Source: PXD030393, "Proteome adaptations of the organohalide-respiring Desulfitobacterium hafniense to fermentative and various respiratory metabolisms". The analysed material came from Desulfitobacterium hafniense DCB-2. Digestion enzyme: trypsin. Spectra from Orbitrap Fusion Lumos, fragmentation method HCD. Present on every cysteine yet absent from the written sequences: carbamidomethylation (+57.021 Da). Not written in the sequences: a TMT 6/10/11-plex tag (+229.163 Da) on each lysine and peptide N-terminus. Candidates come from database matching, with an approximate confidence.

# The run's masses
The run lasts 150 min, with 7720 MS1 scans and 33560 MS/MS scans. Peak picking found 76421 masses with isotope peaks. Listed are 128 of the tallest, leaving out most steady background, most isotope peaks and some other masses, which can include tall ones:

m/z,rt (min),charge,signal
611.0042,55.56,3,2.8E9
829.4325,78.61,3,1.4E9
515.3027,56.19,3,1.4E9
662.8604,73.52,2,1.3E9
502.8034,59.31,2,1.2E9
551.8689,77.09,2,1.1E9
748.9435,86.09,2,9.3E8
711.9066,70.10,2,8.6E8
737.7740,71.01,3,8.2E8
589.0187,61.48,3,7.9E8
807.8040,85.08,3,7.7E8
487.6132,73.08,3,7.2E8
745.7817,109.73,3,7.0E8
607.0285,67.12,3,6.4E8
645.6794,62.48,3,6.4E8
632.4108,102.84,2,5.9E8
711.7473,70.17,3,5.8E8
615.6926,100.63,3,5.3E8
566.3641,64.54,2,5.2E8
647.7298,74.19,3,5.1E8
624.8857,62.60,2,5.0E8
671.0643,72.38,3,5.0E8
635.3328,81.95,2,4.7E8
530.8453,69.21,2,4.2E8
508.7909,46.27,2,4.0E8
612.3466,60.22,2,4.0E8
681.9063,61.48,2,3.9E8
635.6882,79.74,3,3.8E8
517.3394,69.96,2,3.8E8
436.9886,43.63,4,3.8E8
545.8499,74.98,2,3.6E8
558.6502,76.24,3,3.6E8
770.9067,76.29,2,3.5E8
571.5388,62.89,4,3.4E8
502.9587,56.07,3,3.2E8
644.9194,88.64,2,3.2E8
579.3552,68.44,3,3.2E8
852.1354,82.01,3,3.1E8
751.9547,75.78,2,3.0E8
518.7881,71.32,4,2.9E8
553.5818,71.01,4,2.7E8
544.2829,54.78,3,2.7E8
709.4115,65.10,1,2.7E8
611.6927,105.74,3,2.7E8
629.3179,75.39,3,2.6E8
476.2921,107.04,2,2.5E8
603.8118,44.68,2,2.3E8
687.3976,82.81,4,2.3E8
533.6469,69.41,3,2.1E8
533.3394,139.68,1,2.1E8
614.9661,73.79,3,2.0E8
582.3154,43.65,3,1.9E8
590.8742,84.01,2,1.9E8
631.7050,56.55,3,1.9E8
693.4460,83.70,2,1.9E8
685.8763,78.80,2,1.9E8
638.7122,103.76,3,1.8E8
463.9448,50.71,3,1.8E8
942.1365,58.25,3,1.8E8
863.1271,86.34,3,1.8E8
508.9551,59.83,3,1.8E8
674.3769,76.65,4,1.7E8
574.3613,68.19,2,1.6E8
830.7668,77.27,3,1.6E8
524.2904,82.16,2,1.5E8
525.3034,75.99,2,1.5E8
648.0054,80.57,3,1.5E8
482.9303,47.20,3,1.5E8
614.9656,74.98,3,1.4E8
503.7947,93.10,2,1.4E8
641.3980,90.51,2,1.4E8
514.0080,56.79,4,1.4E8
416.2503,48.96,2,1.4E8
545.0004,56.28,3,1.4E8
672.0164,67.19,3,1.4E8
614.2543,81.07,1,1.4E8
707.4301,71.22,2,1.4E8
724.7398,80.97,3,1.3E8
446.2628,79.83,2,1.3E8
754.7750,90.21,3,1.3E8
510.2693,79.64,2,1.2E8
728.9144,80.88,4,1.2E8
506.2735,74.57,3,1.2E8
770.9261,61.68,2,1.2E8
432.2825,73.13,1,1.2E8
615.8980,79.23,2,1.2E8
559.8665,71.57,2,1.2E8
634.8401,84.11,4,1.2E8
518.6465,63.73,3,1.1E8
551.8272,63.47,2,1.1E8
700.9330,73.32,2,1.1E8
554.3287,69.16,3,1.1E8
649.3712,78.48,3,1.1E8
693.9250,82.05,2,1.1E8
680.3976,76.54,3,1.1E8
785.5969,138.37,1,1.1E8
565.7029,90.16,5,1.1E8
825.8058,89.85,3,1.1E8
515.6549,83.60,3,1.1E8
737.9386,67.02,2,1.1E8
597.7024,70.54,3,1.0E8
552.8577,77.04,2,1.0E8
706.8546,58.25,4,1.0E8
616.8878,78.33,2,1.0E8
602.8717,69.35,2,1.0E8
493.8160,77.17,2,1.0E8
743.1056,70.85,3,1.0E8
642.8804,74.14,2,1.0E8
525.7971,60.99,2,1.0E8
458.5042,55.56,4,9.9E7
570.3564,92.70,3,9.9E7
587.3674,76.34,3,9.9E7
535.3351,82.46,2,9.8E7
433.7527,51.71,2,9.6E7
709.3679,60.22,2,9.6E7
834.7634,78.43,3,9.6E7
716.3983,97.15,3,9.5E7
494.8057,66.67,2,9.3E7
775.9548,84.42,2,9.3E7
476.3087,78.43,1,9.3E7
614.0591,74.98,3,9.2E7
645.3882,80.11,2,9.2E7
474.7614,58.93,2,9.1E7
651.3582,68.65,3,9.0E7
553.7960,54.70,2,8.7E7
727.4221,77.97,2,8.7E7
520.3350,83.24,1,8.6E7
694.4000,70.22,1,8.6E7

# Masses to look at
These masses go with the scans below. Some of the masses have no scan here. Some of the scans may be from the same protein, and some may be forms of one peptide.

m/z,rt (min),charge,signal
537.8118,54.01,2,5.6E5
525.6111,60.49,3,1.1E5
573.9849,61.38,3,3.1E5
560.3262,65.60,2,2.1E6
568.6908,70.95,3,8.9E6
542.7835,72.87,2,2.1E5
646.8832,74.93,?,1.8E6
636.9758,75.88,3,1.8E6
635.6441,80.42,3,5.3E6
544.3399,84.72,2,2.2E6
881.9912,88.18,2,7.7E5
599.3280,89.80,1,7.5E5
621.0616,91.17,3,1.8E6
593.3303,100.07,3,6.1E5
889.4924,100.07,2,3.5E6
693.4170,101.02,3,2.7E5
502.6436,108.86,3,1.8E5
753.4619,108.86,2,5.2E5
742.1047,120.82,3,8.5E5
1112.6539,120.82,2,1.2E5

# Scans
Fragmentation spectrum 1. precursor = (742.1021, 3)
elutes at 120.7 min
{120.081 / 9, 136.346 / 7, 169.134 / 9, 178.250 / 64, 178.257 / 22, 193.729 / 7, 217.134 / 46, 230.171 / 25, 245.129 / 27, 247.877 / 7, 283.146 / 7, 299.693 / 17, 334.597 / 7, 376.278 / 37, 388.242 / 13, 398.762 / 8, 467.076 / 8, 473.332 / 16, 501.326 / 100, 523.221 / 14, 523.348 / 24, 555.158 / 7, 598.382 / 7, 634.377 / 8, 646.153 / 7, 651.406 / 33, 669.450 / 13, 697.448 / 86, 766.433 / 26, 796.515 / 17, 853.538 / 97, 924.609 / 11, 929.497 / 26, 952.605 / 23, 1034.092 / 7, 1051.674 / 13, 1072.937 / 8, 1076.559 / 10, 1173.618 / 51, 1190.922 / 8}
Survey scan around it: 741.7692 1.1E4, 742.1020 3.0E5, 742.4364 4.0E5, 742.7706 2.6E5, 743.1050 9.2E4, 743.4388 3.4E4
Likeliest peptide: TGIPVVGVVPFYDQFK
Reliability: high, 99%
Other candidates: none close
From: Cobyric acid synthase (cobQ, B8G242)
Peak assignments:
{120.081 / 9 <immonium F>, 136.346 / 7 <?>, 169.134 / 9 <?>, 178.250 / 64 <?>, 178.257 / 22 <?>, 193.729 / 7 <?>, 217.134 / 46 <int PF-CO>, 230.171 / 25 <intact tag>, 245.129 / 27 <int PF>, 247.877 / 7 <?>, 283.146 / 7 <?>, 299.693 / 17 <?>, 334.597 / 7 <?>, 376.278 / 37 <y(1)>, 388.242 / 13 <b(2)>, 398.762 / 8 <?>, 467.076 / 8 <?>, 473.332 / 16 <a(3)>, 501.326 / 100 <b(3)>, 523.221 / 14 <int PFYD>, 523.348 / 24 <y(2)>, 555.158 / 7 <?>, 598.382 / 7 <b(4)>, 634.377 / 8 <y(3)-NH3>, 646.153 / 7 <?>, 651.406 / 33 <y(3)>, 669.450 / 13 <a(5)>, 697.448 / 86 <b(5)>, 766.433 / 26 <y(4)>, 796.515 / 17 <b(6)>, 853.538 / 97 <b(7)>, 924.609 / 11 <a(8)>, 929.497 / 26 <y(5)>, 952.605 / 23 <b(8)>, 1034.092 / 7 <?>, 1051.674 / 13 <b(9)>, 1072.937 / 8 <?>, 1076.559 / 10 <y(6)>, 1173.618 / 51 <y(7)>, 1190.922 / 8 <?>}

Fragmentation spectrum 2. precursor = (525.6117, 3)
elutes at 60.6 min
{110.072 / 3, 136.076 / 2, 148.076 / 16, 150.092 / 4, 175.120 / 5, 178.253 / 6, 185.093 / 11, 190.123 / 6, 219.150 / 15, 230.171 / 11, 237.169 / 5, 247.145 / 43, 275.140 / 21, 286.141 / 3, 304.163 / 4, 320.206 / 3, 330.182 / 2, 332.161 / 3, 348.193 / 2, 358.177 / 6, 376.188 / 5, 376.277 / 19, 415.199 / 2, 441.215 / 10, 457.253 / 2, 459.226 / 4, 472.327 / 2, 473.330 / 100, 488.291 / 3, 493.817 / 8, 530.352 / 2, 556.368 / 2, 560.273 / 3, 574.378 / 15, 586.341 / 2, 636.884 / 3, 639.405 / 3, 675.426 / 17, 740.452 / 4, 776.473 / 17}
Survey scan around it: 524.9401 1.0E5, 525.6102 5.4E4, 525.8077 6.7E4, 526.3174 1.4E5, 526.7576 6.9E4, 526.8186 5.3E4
Likeliest peptide: W(kyn)VSGQEEHITR
Reliability: very low, 25%
Other candidates: none close
From: Short-chain dehydrogenase/reductase SDR (Dhaf_3341, B8G2K9), if the peptide is right
Peak assignments:
{110.072 / 3 <immonium H>, 136.076 / 2 <?>, 148.076 / 16 <?>, 150.092 / 4 <?>, 175.120 / 5 <y(1)>, 178.253 / 6 <?>, 185.093 / 11 <?>, 190.123 / 6 <?>, 219.150 / 15 <?>, 230.171 / 11 <intact tag>, 237.169 / 5 <?>, 247.145 / 43 <?>, 275.140 / 21 <?>, 286.141 / 3 <?>, 304.163 / 4 <?>, 320.206 / 3 <?>, 330.182 / 2 <?>, 332.161 / 3 <?>, 348.193 / 2 <?>, 358.177 / 6 <?>, 376.188 / 5 <?>, 376.277 / 19 <?>, 415.199 / 2 <?>, 441.215 / 10 <?>, 457.253 / 2 <?>, 459.226 / 4 <?>, 472.327 / 2 <?>, 473.330 / 100 <?>, 488.291 / 3 <?>, 493.817 / 8 <?>, 530.352 / 2 <?>, 556.368 / 2 <?>, 560.273 / 3 <?>, 574.378 / 15 <?>, 586.341 / 2 <?>, 636.884 / 3 <?>, 639.405 / 3 <?>, 675.426 / 17 <?>, 740.452 / 4 <?>, 776.473 / 17 <?>}

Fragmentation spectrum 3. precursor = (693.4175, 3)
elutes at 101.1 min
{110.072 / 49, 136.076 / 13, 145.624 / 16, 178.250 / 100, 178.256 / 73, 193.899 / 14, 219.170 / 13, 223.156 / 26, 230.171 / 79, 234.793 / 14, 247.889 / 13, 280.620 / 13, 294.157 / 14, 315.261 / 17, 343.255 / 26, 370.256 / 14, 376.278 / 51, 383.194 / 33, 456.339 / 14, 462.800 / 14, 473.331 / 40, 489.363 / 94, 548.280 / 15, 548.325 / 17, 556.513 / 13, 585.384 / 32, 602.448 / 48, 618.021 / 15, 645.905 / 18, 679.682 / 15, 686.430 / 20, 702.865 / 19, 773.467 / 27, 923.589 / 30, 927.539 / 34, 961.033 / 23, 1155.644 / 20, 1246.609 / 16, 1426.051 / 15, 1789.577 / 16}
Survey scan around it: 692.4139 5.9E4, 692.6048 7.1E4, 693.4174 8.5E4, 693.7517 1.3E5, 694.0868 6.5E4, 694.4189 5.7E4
Likeliest peptide: ILETSPGIDPSHILK
Reliability: high, 99%
Other candidates: none close
From: DNA mismatch repair protein MutS (mutS, B8FWE9)
Peak assignments:
{110.072 / 49 <immonium H>, 136.076 / 13 <?>, 145.624 / 16 <?>, 178.250 / 100 <?>, 178.256 / 73 <?>, 193.899 / 14 <?>, 219.170 / 13 <?>, 223.156 / 26 <?>, 230.171 / 79 <intact tag>, 234.793 / 14 <?>, 247.889 / 13 <?>, 280.620 / 13 <?>, 294.157 / 14 <?>, 315.261 / 17 <a(1)>, 343.255 / 26 <b(1)>, 370.256 / 14 <y(4)++>, 376.278 / 51 <y(1)>, 383.194 / 33 <int PGID>, 456.339 / 14 <b(2)>, 462.800 / 14 <?>, 473.331 / 40 <?>, 489.363 / 94 <y(2)>, 548.280 / 15 <?>, 548.325 / 17 <int PSHIL>, 556.513 / 13 <?>, 585.384 / 32 <b(3)>, 602.448 / 48 <y(3)>, 618.021 / 15 <?>, 645.905 / 18 <?>, 679.682 / 15 <?>, 686.430 / 20 <b(4)>, 702.865 / 19 <?>, 773.467 / 27 <b(5)>, 923.589 / 30 <y(6)>, 927.539 / 34 <b(7)>, 961.033 / 23 <?>, 1155.644 / 20 <b(9)>, 1246.609 / 16 <?>, 1426.051 / 15 <?>, 1789.577 / 16 <?>}

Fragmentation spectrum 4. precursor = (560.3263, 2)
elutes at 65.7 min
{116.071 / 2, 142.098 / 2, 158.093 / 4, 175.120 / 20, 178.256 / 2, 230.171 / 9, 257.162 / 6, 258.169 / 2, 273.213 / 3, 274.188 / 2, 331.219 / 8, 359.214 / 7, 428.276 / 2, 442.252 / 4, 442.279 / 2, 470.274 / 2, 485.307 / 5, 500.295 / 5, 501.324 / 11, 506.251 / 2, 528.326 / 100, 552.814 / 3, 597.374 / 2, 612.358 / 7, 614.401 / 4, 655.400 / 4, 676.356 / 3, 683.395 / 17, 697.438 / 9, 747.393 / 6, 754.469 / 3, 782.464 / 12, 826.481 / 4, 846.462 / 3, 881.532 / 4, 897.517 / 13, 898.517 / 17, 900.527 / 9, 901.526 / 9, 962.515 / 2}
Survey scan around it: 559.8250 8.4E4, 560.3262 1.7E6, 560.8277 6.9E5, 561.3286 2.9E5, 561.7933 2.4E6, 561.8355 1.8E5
Likeliest peptide: EM(ox)IGAVVR
Reliability: high, 99%
Other candidates: none close
From: Short-chain dehydrogenase/reductase SDR (Dhaf_3341, B8G2K9)
Peak assignments:
{116.071 / 2 <?>, 142.098 / 2 <?>, 158.093 / 4 <y(1)-NH3>, 175.120 / 20 <y(1)>, 178.256 / 2 <?>, 230.171 / 9 <intact tag>, 257.162 / 6 <y(2)-NH3>, 258.169 / 2 <?>, 273.213 / 3 <?>, 274.188 / 2 <y(2)>, 331.219 / 8 <a(1)>, 359.214 / 7 <b(1)>, 428.276 / 2 <?>, 442.252 / 4 <b(2)-CH4SO>, 442.279 / 2 <?>, 470.274 / 2 <?>, 485.307 / 5 <?>, 500.295 / 5 <?>, 501.324 / 11 <?>, 506.251 / 2 <b(2)>, 528.326 / 100 <parent-CH4SO++>, 552.814 / 3 <?>, 597.374 / 2 <y(6)-NH3>, 612.358 / 7 <b(4)-CH4SO>, 614.401 / 4 <y(6)>, 655.400 / 4 <?>, 676.356 / 3 <b(4)>, 683.395 / 17 <b(5)-CH4SO>, 697.438 / 9 <y(7)-CH4SO>, 747.393 / 6 <b(5)>, 754.469 / 3 <?>, 782.464 / 12 <b(6)-CH4SO>, 826.481 / 4 <?>, 846.462 / 3 <b(6)>, 881.532 / 4 <b(7)-CH4SO>, 897.517 / 13 <?>, 898.517 / 17 <?>, 900.527 / 9 <?>, 901.526 / 9 <?>, 962.515 / 2 <?>}

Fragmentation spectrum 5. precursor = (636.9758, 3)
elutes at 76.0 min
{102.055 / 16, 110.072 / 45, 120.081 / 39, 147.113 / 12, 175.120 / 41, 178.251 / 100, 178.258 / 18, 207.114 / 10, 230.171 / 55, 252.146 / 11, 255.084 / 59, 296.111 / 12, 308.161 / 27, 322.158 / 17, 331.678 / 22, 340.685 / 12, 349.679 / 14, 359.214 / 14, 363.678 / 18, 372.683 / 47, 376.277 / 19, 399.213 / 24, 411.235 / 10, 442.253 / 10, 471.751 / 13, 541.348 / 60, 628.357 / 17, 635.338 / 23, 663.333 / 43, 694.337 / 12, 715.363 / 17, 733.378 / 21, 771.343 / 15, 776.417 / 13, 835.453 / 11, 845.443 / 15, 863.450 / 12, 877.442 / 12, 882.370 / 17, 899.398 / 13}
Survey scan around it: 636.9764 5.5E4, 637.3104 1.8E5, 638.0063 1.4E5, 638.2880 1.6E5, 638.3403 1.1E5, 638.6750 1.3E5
Likeliest peptide: GW(kyn)GELSFQNEESHR
Reliability: fairly high, 85%
Other candidates: none close
From: Aminotransferase (Dhaf_1309, B8G247)
Peak assignments:
{102.055 / 16 <immonium E>, 110.072 / 45 <immonium H>, 120.081 / 39 <immonium F>, 147.113 / 12 <?>, 175.120 / 41 <y(1)>, 178.251 / 100 <?>, 178.258 / 18 <?>, 207.114 / 10 <?>, 230.171 / 55 <intact tag>, 252.146 / 11 <?>, 255.084 / 59 <?>, 296.111 / 12 <?>, 308.161 / 27 <?>, 322.158 / 17 <?>, 331.678 / 22 <?>, 340.685 / 12 <?>, 349.679 / 14 <?>, 359.214 / 14 <?>, 363.678 / 18 <?>, 372.683 / 47 <?>, 376.277 / 19 <?>, 399.213 / 24 <y(3)>, 411.235 / 10 <?>, 442.253 / 10 <?>, 471.751 / 13 <?>, 541.348 / 60 <?>, 628.357 / 17 <?>, 635.338 / 23 <a(4)>, 663.333 / 43 <b(4)>, 694.337 / 12 <?>, 715.363 / 17 <?>, 733.378 / 21 <?>, 771.343 / 15 <y(6)>, 776.417 / 13 <b(5)>, 835.453 / 11 <a(6)>, 845.443 / 15 <b(6)-H2O>, 863.450 / 12 <b(6)>, 877.442 / 12 <?>, 882.370 / 17 <y(7)-NH3>, 899.398 / 13 <y(7)>}

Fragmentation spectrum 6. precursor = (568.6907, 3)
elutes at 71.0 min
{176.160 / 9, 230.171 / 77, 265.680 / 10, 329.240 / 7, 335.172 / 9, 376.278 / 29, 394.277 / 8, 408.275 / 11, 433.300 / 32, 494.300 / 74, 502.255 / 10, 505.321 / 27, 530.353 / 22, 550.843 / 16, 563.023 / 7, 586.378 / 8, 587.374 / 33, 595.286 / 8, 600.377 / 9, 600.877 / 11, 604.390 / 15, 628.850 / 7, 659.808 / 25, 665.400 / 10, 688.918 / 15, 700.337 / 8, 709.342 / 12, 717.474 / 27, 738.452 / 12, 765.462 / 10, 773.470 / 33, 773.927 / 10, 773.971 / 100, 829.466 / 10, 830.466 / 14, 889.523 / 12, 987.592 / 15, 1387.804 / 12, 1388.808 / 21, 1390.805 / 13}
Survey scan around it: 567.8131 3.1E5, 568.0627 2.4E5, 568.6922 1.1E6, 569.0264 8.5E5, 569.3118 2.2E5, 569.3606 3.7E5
Likeliest peptide: VKEGDLVEK
Reliability: high, 99%
Other candidates: none close
From: Secretion protein HlyD family protein (Dhaf_2016, B8FRD8)
Peak assignments:
{176.160 / 9 <?>, 230.171 / 77 <intact tag>, 265.680 / 10 <?>, 329.240 / 7 <b(1)>, 335.172 / 9 <?>, 376.278 / 29 <y(1)>, 394.277 / 8 <?>, 408.275 / 11 <b(3)++>, 433.300 / 32 <?>, 494.300 / 74 <b(5)++>, 502.255 / 10 <?>, 505.321 / 27 <y(2)>, 530.353 / 22 <?>, 550.843 / 16 <b(6)++>, 563.023 / 7 <?>, 586.378 / 8 <y(3)-H2O>, 587.374 / 33 <?>, 595.286 / 8 <?>, 600.377 / 9 <b(7)++>, 600.877 / 11 <b(7)++ isotope>, 604.390 / 15 <y(3)>, 628.850 / 7 <?>, 659.808 / 25 <?>, 665.400 / 10 <?>, 688.918 / 15 <?>, 700.337 / 8 <?>, 709.342 / 12 <?>, 717.474 / 27 <y(4)>, 738.452 / 12 <?>, 765.462 / 10 <?>, 773.470 / 33 <?>, 773.927 / 10 <?>, 773.971 / 100 <?>, 829.466 / 10 <?>, 830.466 / 14 <?>, 889.523 / 12 <y(6)>, 987.592 / 15 <b(5)>, 1387.804 / 12 <?>, 1388.808 / 21 <?>, 1390.805 / 13 <?>}

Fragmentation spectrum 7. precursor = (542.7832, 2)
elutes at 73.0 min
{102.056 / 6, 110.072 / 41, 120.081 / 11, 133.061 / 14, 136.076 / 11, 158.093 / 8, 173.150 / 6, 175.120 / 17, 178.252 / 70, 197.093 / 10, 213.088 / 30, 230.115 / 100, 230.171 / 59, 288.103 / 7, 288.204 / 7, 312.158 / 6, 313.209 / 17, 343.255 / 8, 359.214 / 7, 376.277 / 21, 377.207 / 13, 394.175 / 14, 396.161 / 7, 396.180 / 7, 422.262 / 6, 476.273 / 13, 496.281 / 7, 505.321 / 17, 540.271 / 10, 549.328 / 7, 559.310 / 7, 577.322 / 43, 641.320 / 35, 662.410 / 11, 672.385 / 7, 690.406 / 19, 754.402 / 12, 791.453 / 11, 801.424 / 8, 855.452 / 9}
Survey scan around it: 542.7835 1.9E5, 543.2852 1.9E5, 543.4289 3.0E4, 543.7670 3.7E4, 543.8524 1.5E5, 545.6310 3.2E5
Likeliest peptide: M(ox)YTITPN
Reliability: high, 99%
Other candidates: none close
From: Secretion protein HlyD family protein (Dhaf_2016, B8FRD8)
Peak assignments:
{102.056 / 6 <?>, 110.072 / 41 <?>, 120.081 / 11 <?>, 133.061 / 14 <y(1)>, 136.076 / 11 <immonium Y>, 158.093 / 8 <?>, 173.150 / 6 <?>, 175.120 / 17 <?>, 178.252 / 70 <?>, 197.093 / 10 <?>, 213.088 / 30 <y(2)-NH3>, 230.115 / 100 <y(2)>, 230.171 / 59 <intact tag>, 288.103 / 7 <?>, 288.204 / 7 <?>, 312.158 / 6 <?>, 313.209 / 17 <?>, 343.255 / 8 <?>, 359.214 / 7 <?>, 376.277 / 21 <?>, 377.207 / 13 <b(1)>, 394.175 / 14 <?>, 396.161 / 7 <?>, 396.180 / 7 <?>, 422.262 / 6 <?>, 476.273 / 13 <b(2)-CH4SO>, 496.281 / 7 <?>, 505.321 / 17 <?>, 540.271 / 10 <b(2)>, 549.328 / 7 <?>, 559.310 / 7 <?>, 577.322 / 43 <b(3)-CH4SO>, 641.320 / 35 <b(3)>, 662.410 / 11 <?>, 672.385 / 7 <?>, 690.406 / 19 <b(4)-CH4SO>, 754.402 / 12 <b(4)>, 791.453 / 11 <b(5)-CH4SO>, 801.424 / 8 <?>, 855.452 / 9 <b(5)>}

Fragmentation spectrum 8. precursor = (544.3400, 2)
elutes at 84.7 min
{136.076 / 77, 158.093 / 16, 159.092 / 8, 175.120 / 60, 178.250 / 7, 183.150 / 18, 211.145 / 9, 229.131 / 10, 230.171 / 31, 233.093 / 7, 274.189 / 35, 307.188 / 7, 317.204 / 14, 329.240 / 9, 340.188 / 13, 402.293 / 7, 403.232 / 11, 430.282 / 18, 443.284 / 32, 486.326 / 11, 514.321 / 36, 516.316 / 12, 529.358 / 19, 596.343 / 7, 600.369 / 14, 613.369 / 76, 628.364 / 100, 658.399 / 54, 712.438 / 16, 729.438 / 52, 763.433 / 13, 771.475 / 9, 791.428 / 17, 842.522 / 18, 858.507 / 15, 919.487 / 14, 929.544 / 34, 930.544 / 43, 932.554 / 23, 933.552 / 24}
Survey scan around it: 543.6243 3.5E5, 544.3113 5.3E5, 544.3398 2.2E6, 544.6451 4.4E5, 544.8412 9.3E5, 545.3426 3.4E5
Likeliest peptide: SIVEALAR
Reliability: high, 99%
Other candidates: none close
From: Transcriptional regulator, GntR family (Dhaf_0088, B8FY52)
Peak assignments:
{136.076 / 77 <?>, 158.093 / 16 <y(1)-NH3>, 159.092 / 8 <?>, 175.120 / 60 <y(1)>, 178.250 / 7 <?>, 183.150 / 18 <?>, 211.145 / 9 <?>, 229.131 / 10 <y(2)-NH3>, 230.171 / 31 <intact tag>, 233.093 / 7 <?>, 274.189 / 35 <?>, 307.188 / 7 <?>, 317.204 / 14 <b(1)>, 329.240 / 9 <?>, 340.188 / 13 <?>, 402.293 / 7 <a(2)>, 403.232 / 11 <?>, 430.282 / 18 <?>, 443.284 / 32 <?>, 486.326 / 11 <?>, 514.321 / 36 <?>, 516.316 / 12 <?>, 529.358 / 19 <b(3)>, 596.343 / 7 <?>, 600.369 / 14 <?>, 613.369 / 76 <?>, 628.364 / 100 <?>, 658.399 / 54 <b(4)>, 712.438 / 16 <?>, 729.438 / 52 <b(5)>, 763.433 / 13 <?>, 771.475 / 9 <y(7)>, 791.428 / 17 <?>, 842.522 / 18 <b(6)>, 858.507 / 15 <?>, 919.487 / 14 <?>, 929.544 / 34 <?>, 930.544 / 43 <?>, 932.554 / 23 <?>, 933.552 / 24 <?>}
Likely co-fragmented peptide: VGGANYQVPIEVR (3+), giving y(2) 274.19, y(3) 403.23, b(3) 443.28, b(4) 514.32, y(4) 516.32, y(5) 613.37, b(5) 628.36, y(6) 712.44, b(6) 791.43, b(7) 919.49

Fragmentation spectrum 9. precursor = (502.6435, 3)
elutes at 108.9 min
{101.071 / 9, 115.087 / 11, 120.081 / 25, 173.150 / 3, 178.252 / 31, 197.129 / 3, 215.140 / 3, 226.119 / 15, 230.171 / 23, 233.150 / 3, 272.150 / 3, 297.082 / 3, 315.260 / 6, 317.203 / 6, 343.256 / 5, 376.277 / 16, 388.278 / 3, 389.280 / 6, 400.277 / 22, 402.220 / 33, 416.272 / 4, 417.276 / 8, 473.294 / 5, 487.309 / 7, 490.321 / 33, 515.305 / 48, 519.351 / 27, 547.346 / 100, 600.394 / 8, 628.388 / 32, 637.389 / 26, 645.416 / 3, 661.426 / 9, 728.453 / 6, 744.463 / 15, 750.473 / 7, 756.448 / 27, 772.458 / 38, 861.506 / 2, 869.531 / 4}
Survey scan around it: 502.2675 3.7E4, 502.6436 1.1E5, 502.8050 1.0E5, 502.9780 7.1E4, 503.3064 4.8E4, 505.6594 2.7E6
Likeliest peptide: GDLIQLFNK
Reliability: high, 99%
Other candidates: none close
From: DNA mismatch repair protein MutS (mutS, B8FWE9)
Peak assignments:
{101.071 / 9 <immonium Q>, 115.087 / 11 <?>, 120.081 / 25 <immonium F>, 173.150 / 3 <?>, 178.252 / 31 <?>, 197.129 / 3 <?>, 215.140 / 3 <?>, 226.119 / 15 <?>, 230.171 / 23 <intact tag>, 233.150 / 3 <?>, 272.150 / 3 <?>, 297.082 / 3 <?>, 315.260 / 6 <?>, 317.203 / 6 <?>, 343.256 / 5 <?>, 376.277 / 16 <y(1)>, 388.278 / 3 <?>, 389.280 / 6 <?>, 400.277 / 22 <?>, 402.220 / 33 <b(2)>, 416.272 / 4 <?>, 417.276 / 8 <?>, 473.294 / 5 <y(2)-NH3>, 487.309 / 7 <a(3)>, 490.321 / 33 <y(2)>, 515.305 / 48 <b(3)>, 519.351 / 27 <?>, 547.346 / 100 <?>, 600.394 / 8 <a(4)>, 628.388 / 32 <b(4)>, 637.389 / 26 <y(3)>, 645.416 / 3 <?>, 661.426 / 9 <?>, 728.453 / 6 <a(5)>, 744.463 / 15 <?>, 750.473 / 7 <y(4)>, 756.448 / 27 <b(5)>, 772.458 / 38 <?>, 861.506 / 2 <y(5)-NH3>, 869.531 / 4 <b(6)>}

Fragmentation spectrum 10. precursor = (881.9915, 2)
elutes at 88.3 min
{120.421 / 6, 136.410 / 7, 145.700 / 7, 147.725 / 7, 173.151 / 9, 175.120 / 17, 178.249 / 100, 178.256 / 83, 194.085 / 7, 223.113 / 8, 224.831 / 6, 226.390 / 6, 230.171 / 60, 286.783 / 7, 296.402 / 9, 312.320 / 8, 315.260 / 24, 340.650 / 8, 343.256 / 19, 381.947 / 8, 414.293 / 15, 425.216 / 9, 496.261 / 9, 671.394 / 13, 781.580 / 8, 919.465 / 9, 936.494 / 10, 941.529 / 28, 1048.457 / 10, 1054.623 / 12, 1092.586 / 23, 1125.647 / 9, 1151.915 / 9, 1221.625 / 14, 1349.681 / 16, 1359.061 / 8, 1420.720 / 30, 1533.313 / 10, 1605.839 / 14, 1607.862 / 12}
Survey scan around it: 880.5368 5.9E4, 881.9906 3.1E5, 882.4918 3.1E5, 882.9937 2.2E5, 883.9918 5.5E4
Likeliest peptide: LAQEGVNIAVNYSR
Reliability: high, 99%
Other candidates: none close
From: Short-chain dehydrogenase/reductase SDR (Dhaf_3341, B8G2K9)
Peak assignments:
{120.421 / 6 <?>, 136.410 / 7 <?>, 145.700 / 7 <?>, 147.725 / 7 <?>, 173.151 / 9 <?>, 175.120 / 17 <y(1)>, 178.249 / 100 <?>, 178.256 / 83 <?>, 194.085 / 7 <?>, 223.113 / 8 <?>, 224.831 / 6 <?>, 226.390 / 6 <?>, 230.171 / 60 <intact tag>, 286.783 / 7 <?>, 296.402 / 9 <?>, 312.320 / 8 <?>, 315.260 / 24 <a(1)>, 340.650 / 8 <?>, 343.256 / 19 <b(1)>, 381.947 / 8 <?>, 414.293 / 15 <b(2)>, 425.216 / 9 <y(3)>, 496.261 / 9 <?>, 671.394 / 13 <b(4)>, 781.580 / 8 <?>, 919.465 / 9 <y(8)-NH3>, 936.494 / 10 <y(8)>, 941.529 / 28 <b(7)>, 1048.457 / 10 <?>, 1054.623 / 12 <b(8)>, 1092.586 / 23 <y(10)>, 1125.647 / 9 <b(9)>, 1151.915 / 9 <?>, 1221.625 / 14 <y(11)>, 1349.681 / 16 <y(12)>, 1359.061 / 8 <?>, 1420.720 / 30 <y(13)>, 1533.313 / 10 <?>, 1605.839 / 14 <?>, 1607.862 / 12 <?>}

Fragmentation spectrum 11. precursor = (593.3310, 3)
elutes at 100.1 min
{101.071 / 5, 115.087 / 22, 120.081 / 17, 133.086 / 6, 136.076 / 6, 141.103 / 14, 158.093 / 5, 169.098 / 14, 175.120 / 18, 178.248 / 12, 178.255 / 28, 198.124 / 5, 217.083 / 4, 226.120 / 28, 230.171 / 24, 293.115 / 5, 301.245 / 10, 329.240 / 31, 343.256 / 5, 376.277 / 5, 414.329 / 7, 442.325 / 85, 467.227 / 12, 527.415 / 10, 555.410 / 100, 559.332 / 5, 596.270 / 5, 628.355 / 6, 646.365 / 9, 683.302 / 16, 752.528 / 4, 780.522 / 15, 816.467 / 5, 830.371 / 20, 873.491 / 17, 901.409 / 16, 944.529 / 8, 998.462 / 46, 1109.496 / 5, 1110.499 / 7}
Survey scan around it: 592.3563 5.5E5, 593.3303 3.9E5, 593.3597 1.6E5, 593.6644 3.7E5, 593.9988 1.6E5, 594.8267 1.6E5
Likeliest peptide: VLIPQPAFSEYER
Reliability: high, 99%
Other candidates: none close
From: Aminotransferase (Dhaf_1309, B8G247)
Peak assignments:
{101.071 / 5 <immonium Q>, 115.087 / 22 <?>, 120.081 / 17 <immonium F>, 133.086 / 6 <?>, 136.076 / 6 <immonium Y>, 141.103 / 14 <int PA-CO>, 158.093 / 5 <y(1)-NH3>, 169.098 / 14 <int PA>, 175.120 / 18 <y(1)>, 178.248 / 12 <?>, 178.255 / 28 <?>, 198.124 / 5 <int PQ-CO>, 217.083 / 4 <int SE>, 226.120 / 28 <int PQ>, 230.171 / 24 <intact tag>, 293.115 / 5 <int EY>, 301.245 / 10 <a(1)>, 329.240 / 31 <b(1)>, 343.256 / 5 <?>, 376.277 / 5 <?>, 414.329 / 7 <a(2)>, 442.325 / 85 <b(2)>, 467.227 / 12 <y(3)>, 527.415 / 10 <a(3)>, 555.410 / 100 <b(3)>, 559.332 / 5 <?>, 596.270 / 5 <y(4)>, 628.355 / 6 <?>, 646.365 / 9 <?>, 683.302 / 16 <y(5)>, 752.528 / 4 <a(5)>, 780.522 / 15 <b(5)>, 816.467 / 5 <?>, 830.371 / 20 <y(6)>, 873.491 / 17 <?>, 901.409 / 16 <y(7)>, 944.529 / 8 <?>, 998.462 / 46 <y(8)>, 1109.496 / 5 <y(9)-NH3>, 1110.499 / 7 <?>}

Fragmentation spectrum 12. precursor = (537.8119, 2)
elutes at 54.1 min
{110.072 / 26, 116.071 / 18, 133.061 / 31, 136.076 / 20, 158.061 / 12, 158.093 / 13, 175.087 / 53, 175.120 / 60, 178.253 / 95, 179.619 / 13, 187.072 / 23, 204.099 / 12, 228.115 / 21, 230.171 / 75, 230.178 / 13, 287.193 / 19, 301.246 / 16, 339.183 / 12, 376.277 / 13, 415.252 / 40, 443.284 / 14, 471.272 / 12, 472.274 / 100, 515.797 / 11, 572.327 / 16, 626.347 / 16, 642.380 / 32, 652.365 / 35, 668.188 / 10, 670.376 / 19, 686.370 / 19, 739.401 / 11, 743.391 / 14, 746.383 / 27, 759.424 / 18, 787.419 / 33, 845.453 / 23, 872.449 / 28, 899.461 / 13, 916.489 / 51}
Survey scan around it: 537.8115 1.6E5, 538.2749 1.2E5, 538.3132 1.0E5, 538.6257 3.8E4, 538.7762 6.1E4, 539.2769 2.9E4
Likeliest peptide: VNENTIR
Reliability: high, 98%
Other candidates: none close
From: Negative regulator of genetic competence (Dhaf_4102, B8FTL9)
Peak assignments:
{110.072 / 26 <?>, 116.071 / 18 <?>, 133.061 / 31 <?>, 136.076 / 20 <?>, 158.061 / 12 <?>, 158.093 / 13 <y(1)-NH3>, 175.087 / 53 <?>, 175.120 / 60 <y(1)>, 178.253 / 95 <?>, 179.619 / 13 <?>, 187.072 / 23 <?>, 204.099 / 12 <?>, 228.115 / 21 <?>, 230.171 / 75 <intact tag>, 230.178 / 13 <?>, 287.193 / 19 <?>, 301.246 / 16 <a(1)>, 339.183 / 12 <?>, 376.277 / 13 <?>, 415.252 / 40 <?>, 443.284 / 14 <b(2)>, 471.272 / 12 <?>, 472.274 / 100 <?>, 515.797 / 11 <?>, 572.327 / 16 <b(3)>, 626.347 / 16 <?>, 642.380 / 32 <?>, 652.365 / 35 <?>, 668.188 / 10 <?>, 670.376 / 19 <?>, 686.370 / 19 <b(4)>, 739.401 / 11 <?>, 743.391 / 14 <?>, 746.383 / 27 <y(6)>, 759.424 / 18 <a(5)>, 787.419 / 33 <b(5)>, 845.453 / 23 <?>, 872.449 / 28 <?>, 899.461 / 13 <?>, 916.489 / 51 <?>}

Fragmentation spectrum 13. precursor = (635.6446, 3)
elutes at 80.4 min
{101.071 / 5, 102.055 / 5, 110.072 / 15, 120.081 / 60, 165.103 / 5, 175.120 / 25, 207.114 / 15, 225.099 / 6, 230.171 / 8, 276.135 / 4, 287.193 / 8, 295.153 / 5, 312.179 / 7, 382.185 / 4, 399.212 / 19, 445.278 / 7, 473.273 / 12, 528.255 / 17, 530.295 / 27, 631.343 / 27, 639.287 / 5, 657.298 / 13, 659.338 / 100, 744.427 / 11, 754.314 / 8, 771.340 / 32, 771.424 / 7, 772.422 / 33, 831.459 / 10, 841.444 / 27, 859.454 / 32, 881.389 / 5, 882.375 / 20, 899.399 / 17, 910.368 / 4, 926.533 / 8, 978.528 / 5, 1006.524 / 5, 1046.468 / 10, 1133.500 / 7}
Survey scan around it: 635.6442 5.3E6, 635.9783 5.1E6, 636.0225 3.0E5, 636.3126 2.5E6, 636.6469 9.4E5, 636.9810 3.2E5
Against scan 5, the neutral mass is about 3.99 Da lighter. Recurring here: scan 5's y(1), y(3), y(6) and y(7). Moved by the same mass: that scan's b(4) to 659.34, b(5) to 772.42, b(6) to 859.45.
Likeliest peptide: GWGELSFQNEESHR
Reliability: high, 99%
Other candidates: none close
From: Aminotransferase (Dhaf_1309, B8G247)
Peak assignments:
{101.071 / 5 <immonium Q>, 102.055 / 5 <immonium E>, 110.072 / 15 <immonium H>, 120.081 / 60 <immonium F>, 165.103 / 5 <?>, 175.120 / 25 <y(1)>, 207.114 / 15 <?>, 225.099 / 6 <int SH>, 230.171 / 8 <intact tag>, 276.135 / 4 <int FQ>, 287.193 / 8 <b(1)>, 295.153 / 5 <y(2)-NH3>, 312.179 / 7 <y(2)>, 382.185 / 4 <y(3)-NH3>, 399.212 / 19 <y(3)>, 445.278 / 7 <a(2)>, 473.273 / 12 <b(2)>, 528.255 / 17 <y(4)>, 530.295 / 27 <b(3)>, 631.343 / 27 <a(4)>, 639.287 / 5 <y(5)-H2O>, 657.298 / 13 <y(5)>, 659.338 / 100 <b(4)>, 744.427 / 11 <a(5)>, 754.314 / 8 <y(6)-NH3>, 771.340 / 32 <y(6)>, 771.424 / 7 <?>, 772.422 / 33 <b(5)>, 831.459 / 10 <a(6)>, 841.444 / 27 <b(6)-H2O>, 859.454 / 32 <b(6)>, 881.389 / 5 <y(7)-H2O>, 882.375 / 20 <y(7)-NH3>, 899.399 / 17 <y(7)>, 910.368 / 4 <?>, 926.533 / 8 <?>, 978.528 / 5 <a(7)>, 1006.524 / 5 <b(7)>, 1046.468 / 10 <y(8)>, 1133.500 / 7 <y(9)>}

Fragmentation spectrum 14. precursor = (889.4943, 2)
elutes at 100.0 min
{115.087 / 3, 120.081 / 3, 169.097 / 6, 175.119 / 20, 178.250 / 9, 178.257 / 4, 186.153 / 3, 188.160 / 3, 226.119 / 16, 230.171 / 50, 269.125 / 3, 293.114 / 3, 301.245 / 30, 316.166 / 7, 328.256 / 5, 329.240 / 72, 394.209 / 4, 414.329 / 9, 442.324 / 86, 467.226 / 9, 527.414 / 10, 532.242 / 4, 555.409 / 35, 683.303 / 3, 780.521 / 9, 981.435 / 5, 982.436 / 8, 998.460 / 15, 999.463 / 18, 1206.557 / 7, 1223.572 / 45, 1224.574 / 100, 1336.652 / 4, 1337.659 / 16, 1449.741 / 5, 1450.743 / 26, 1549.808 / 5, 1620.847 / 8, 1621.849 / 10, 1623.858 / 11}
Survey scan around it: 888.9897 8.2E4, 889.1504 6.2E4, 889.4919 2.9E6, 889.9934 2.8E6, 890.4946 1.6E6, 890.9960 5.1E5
The same neutral mass as scan 11, at another charge and at about the same time. Shared peaks include scan 11's b(1), b(2), b(3), b(5), y(1), y(3), y(5) and y(8).
Likeliest peptide: VLIPQPAFSEYER
Reliability: high, 99%
Other candidates: none close
From: Aminotransferase (Dhaf_1309, B8G247)
Peak assignments:
{115.087 / 3 <?>, 120.081 / 3 <immonium F>, 169.097 / 6 <int PA>, 175.119 / 20 <y(1)>, 178.250 / 9 <?>, 178.257 / 4 <?>, 186.153 / 3 <?>, 188.160 / 3 <?>, 226.119 / 16 <int PQ>, 230.171 / 50 <intact tag>, 269.125 / 3 <?>, 293.114 / 3 <int EY>, 301.245 / 30 <a(1)>, 316.166 / 7 <int PAF>, 328.256 / 5 <?>, 329.240 / 72 <b(1)>, 394.209 / 4 <int PQPA>, 414.329 / 9 <a(2)>, 442.324 / 86 <b(2)>, 467.226 / 9 <y(3)>, 527.414 / 10 <a(3)>, 532.242 / 4 <int PAFSE>, 555.409 / 35 <b(3)>, 683.303 / 3 <y(5)>, 780.521 / 9 <b(5)>, 981.435 / 5 <y(8)-NH3>, 982.436 / 8 <?>, 998.460 / 15 <y(8)>, 999.463 / 18 <y(8) isotope>, 1206.557 / 7 <?>, 1223.572 / 45 <y(10)>, 1224.574 / 100 <?>, 1336.652 / 4 <y(11)>, 1337.659 / 16 <?>, 1449.741 / 5 <y(12)>, 1450.743 / 26 <?>, 1549.808 / 5 <?>, 1620.847 / 8 <?>, 1621.849 / 10 <?>, 1623.858 / 11 <?>}

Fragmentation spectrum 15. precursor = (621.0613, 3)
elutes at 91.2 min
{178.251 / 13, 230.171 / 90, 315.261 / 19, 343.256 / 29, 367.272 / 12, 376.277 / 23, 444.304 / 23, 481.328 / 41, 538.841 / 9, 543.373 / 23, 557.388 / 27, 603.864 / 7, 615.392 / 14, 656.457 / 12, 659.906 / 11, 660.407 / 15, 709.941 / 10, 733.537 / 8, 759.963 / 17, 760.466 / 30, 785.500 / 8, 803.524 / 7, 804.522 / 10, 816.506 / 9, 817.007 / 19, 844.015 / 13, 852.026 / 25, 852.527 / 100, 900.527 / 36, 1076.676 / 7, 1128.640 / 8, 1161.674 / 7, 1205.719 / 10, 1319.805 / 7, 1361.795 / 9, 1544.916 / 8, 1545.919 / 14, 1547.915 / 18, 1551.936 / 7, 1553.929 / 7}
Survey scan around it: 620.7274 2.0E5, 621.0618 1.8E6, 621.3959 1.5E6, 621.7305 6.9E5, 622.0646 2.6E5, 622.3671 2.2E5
Likeliest peptide: LTVIEDVEKK
Reliability: high, 99%
Other candidates: none close
From: DUF4309 domain-containing protein (Dhaf_2143, B8FS39)
Peak assignments:
{178.251 / 13 <?>, 230.171 / 90 <intact tag>, 315.261 / 19 <a(1)>, 343.256 / 29 <b(1)>, 367.272 / 12 <y(2)++>, 376.277 / 23 <y(1)>, 444.304 / 23 <b(2)>, 481.328 / 41 <y(4)++>, 538.841 / 9 <y(5)++>, 543.373 / 23 <b(3)>, 557.388 / 27 <?>, 603.864 / 7 <?>, 615.392 / 14 <parent-NH3+++>, 656.457 / 12 <b(4)>, 659.906 / 11 <y(7)++>, 660.407 / 15 <y(7)++ isotope>, 709.941 / 10 <?>, 733.537 / 8 <y(2)>, 759.963 / 17 <y(9)++>, 760.466 / 30 <y(9)++ isotope>, 785.500 / 8 <b(5)>, 803.524 / 7 <?>, 804.522 / 10 <?>, 816.506 / 9 <?>, 817.007 / 19 <?>, 844.015 / 13 <?>, 852.026 / 25 <?>, 852.527 / 100 <?>, 900.527 / 36 <b(6)>, 1076.676 / 7 <y(5)>, 1128.640 / 8 <b(8)>, 1161.674 / 7 <?>, 1205.719 / 10 <y(6)>, 1319.805 / 7 <?>, 1361.795 / 9 <?>, 1544.916 / 8 <?>, 1545.919 / 14 <?>, 1547.915 / 18 <?>, 1551.936 / 7 <?>, 1553.929 / 7 <?>}

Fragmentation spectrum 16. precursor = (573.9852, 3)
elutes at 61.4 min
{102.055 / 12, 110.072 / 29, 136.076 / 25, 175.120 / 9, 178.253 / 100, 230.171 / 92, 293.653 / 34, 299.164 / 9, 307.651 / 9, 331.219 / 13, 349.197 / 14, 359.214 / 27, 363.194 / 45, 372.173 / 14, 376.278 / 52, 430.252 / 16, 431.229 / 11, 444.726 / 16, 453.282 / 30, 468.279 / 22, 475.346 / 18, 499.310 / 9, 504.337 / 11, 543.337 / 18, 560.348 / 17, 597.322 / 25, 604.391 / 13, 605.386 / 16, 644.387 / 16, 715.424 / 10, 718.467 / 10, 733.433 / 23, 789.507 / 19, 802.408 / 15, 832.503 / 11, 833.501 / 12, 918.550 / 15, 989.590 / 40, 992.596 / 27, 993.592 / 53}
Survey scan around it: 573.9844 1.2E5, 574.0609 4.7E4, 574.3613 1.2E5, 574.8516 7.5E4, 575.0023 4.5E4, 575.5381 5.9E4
Likeliest peptide: THEQYVEEVK
Reliability: high, 99%
Other candidates: none close
From: DUF2726 domain-containing protein (Dhaf_4804, B8FZ47)
Peak assignments:
{102.055 / 12 <immonium E>, 110.072 / 29 <immonium H>, 136.076 / 25 <immonium Y>, 175.120 / 9 <?>, 178.253 / 100 <?>, 230.171 / 92 <intact tag>, 293.653 / 34 <?>, 299.164 / 9 <b(3)++>, 307.651 / 9 <?>, 331.219 / 13 <b(1)>, 349.197 / 14 <?>, 359.214 / 27 <?>, 363.194 / 45 <b(4)++>, 372.173 / 14 <?>, 376.278 / 52 <y(1)>, 430.252 / 16 <?>, 431.229 / 11 <?>, 444.726 / 16 <b(5)++>, 453.282 / 30 <?>, 468.279 / 22 <b(2)>, 475.346 / 18 <y(2)>, 499.310 / 9 <?>, 504.337 / 11 <?>, 543.337 / 18 <?>, 560.348 / 17 <?>, 597.322 / 25 <b(3)>, 604.391 / 13 <y(3)>, 605.386 / 16 <?>, 644.387 / 16 <?>, 715.424 / 10 <y(4)-H2O>, 718.467 / 10 <?>, 733.433 / 23 <y(4)>, 789.507 / 19 <?>, 802.408 / 15 <?>, 832.503 / 11 <y(5)>, 833.501 / 12 <?>, 918.550 / 15 <?>, 989.590 / 40 <?>, 992.596 / 27 <?>, 993.592 / 53 <?>}

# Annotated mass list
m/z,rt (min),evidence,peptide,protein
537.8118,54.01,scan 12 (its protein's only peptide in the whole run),VNENTIR,Negative regulator of genetic competence (B8FTL9) (rests on one peptide)
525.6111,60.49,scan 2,W(kyn)VSGQEEHITR (only a guess),"Short-chain dehydrogenase/reductase SDR (B8G2K9), if the peptide is right"
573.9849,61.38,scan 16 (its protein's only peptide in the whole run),THEQYVEEVK,DUF2726 domain-containing protein (B8FZ47) (rests on one peptide)
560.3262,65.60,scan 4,EM(ox)IGAVVR,Short-chain dehydrogenase/reductase SDR (B8G2K9)
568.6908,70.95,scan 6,VKEGDLVEK,Secretion protein HlyD family protein (B8FRD8)
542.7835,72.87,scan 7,M(ox)YTITPN,Secretion protein HlyD family protein (B8FRD8)
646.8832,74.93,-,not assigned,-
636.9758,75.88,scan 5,GW(kyn)GELSFQNEESHR,Aminotransferase (B8G247)
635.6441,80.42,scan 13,GWGELSFQNEESHR,Aminotransferase (B8G247)
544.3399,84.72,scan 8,SIVEALAR,"Transcriptional regulator, GntR family (B8FY52)"
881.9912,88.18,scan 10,LAQEGVNIAVNYSR,Short-chain dehydrogenase/reductase SDR (B8G2K9)
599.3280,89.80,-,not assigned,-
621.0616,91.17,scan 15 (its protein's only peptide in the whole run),LTVIEDVEKK,DUF4309 domain-containing protein (B8FS39) (rests on one peptide)
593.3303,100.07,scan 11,VLIPQPAFSEYER,Aminotransferase (B8G247)
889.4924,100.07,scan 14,VLIPQPAFSEYER,Aminotransferase (B8G247)
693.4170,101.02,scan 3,ILETSPGIDPSHILK,mutS
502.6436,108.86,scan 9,GDLIQLFNK,mutS
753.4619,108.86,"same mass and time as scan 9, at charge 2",GDLIQLFNK,mutS
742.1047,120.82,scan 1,TGIPVVGVVPFYDQFK,cobQ
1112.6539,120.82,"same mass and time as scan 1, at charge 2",TGIPVVGVVPFYDQFK,cobQ

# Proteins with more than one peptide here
- Scans 3 and 9: 2 peptides of DNA mismatch repair protein MutS (mutS, B8FWE9). These scans cover residues 225-239 and 322-330 of its 850 residues.
- Scans 4 and 10: 2 peptides of Short-chain dehydrogenase/reductase SDR (Dhaf_3341, B8G2K9). These scans cover residues 24-37 and 71-78 of its 245 residues. Scan 2 may belong here too.
- Scans 5, 11, 13 and 14: 2 peptides of Aminotransferase (Dhaf_1309, B8G247). These scans cover residues 93-105 and 123-136 of its 378 residues.
- Scans 6 and 7: 2 peptides of Secretion protein HlyD family protein (Dhaf_2016, B8FRD8). These scans cover residues 64-70 and 80-88 of its 517 residues.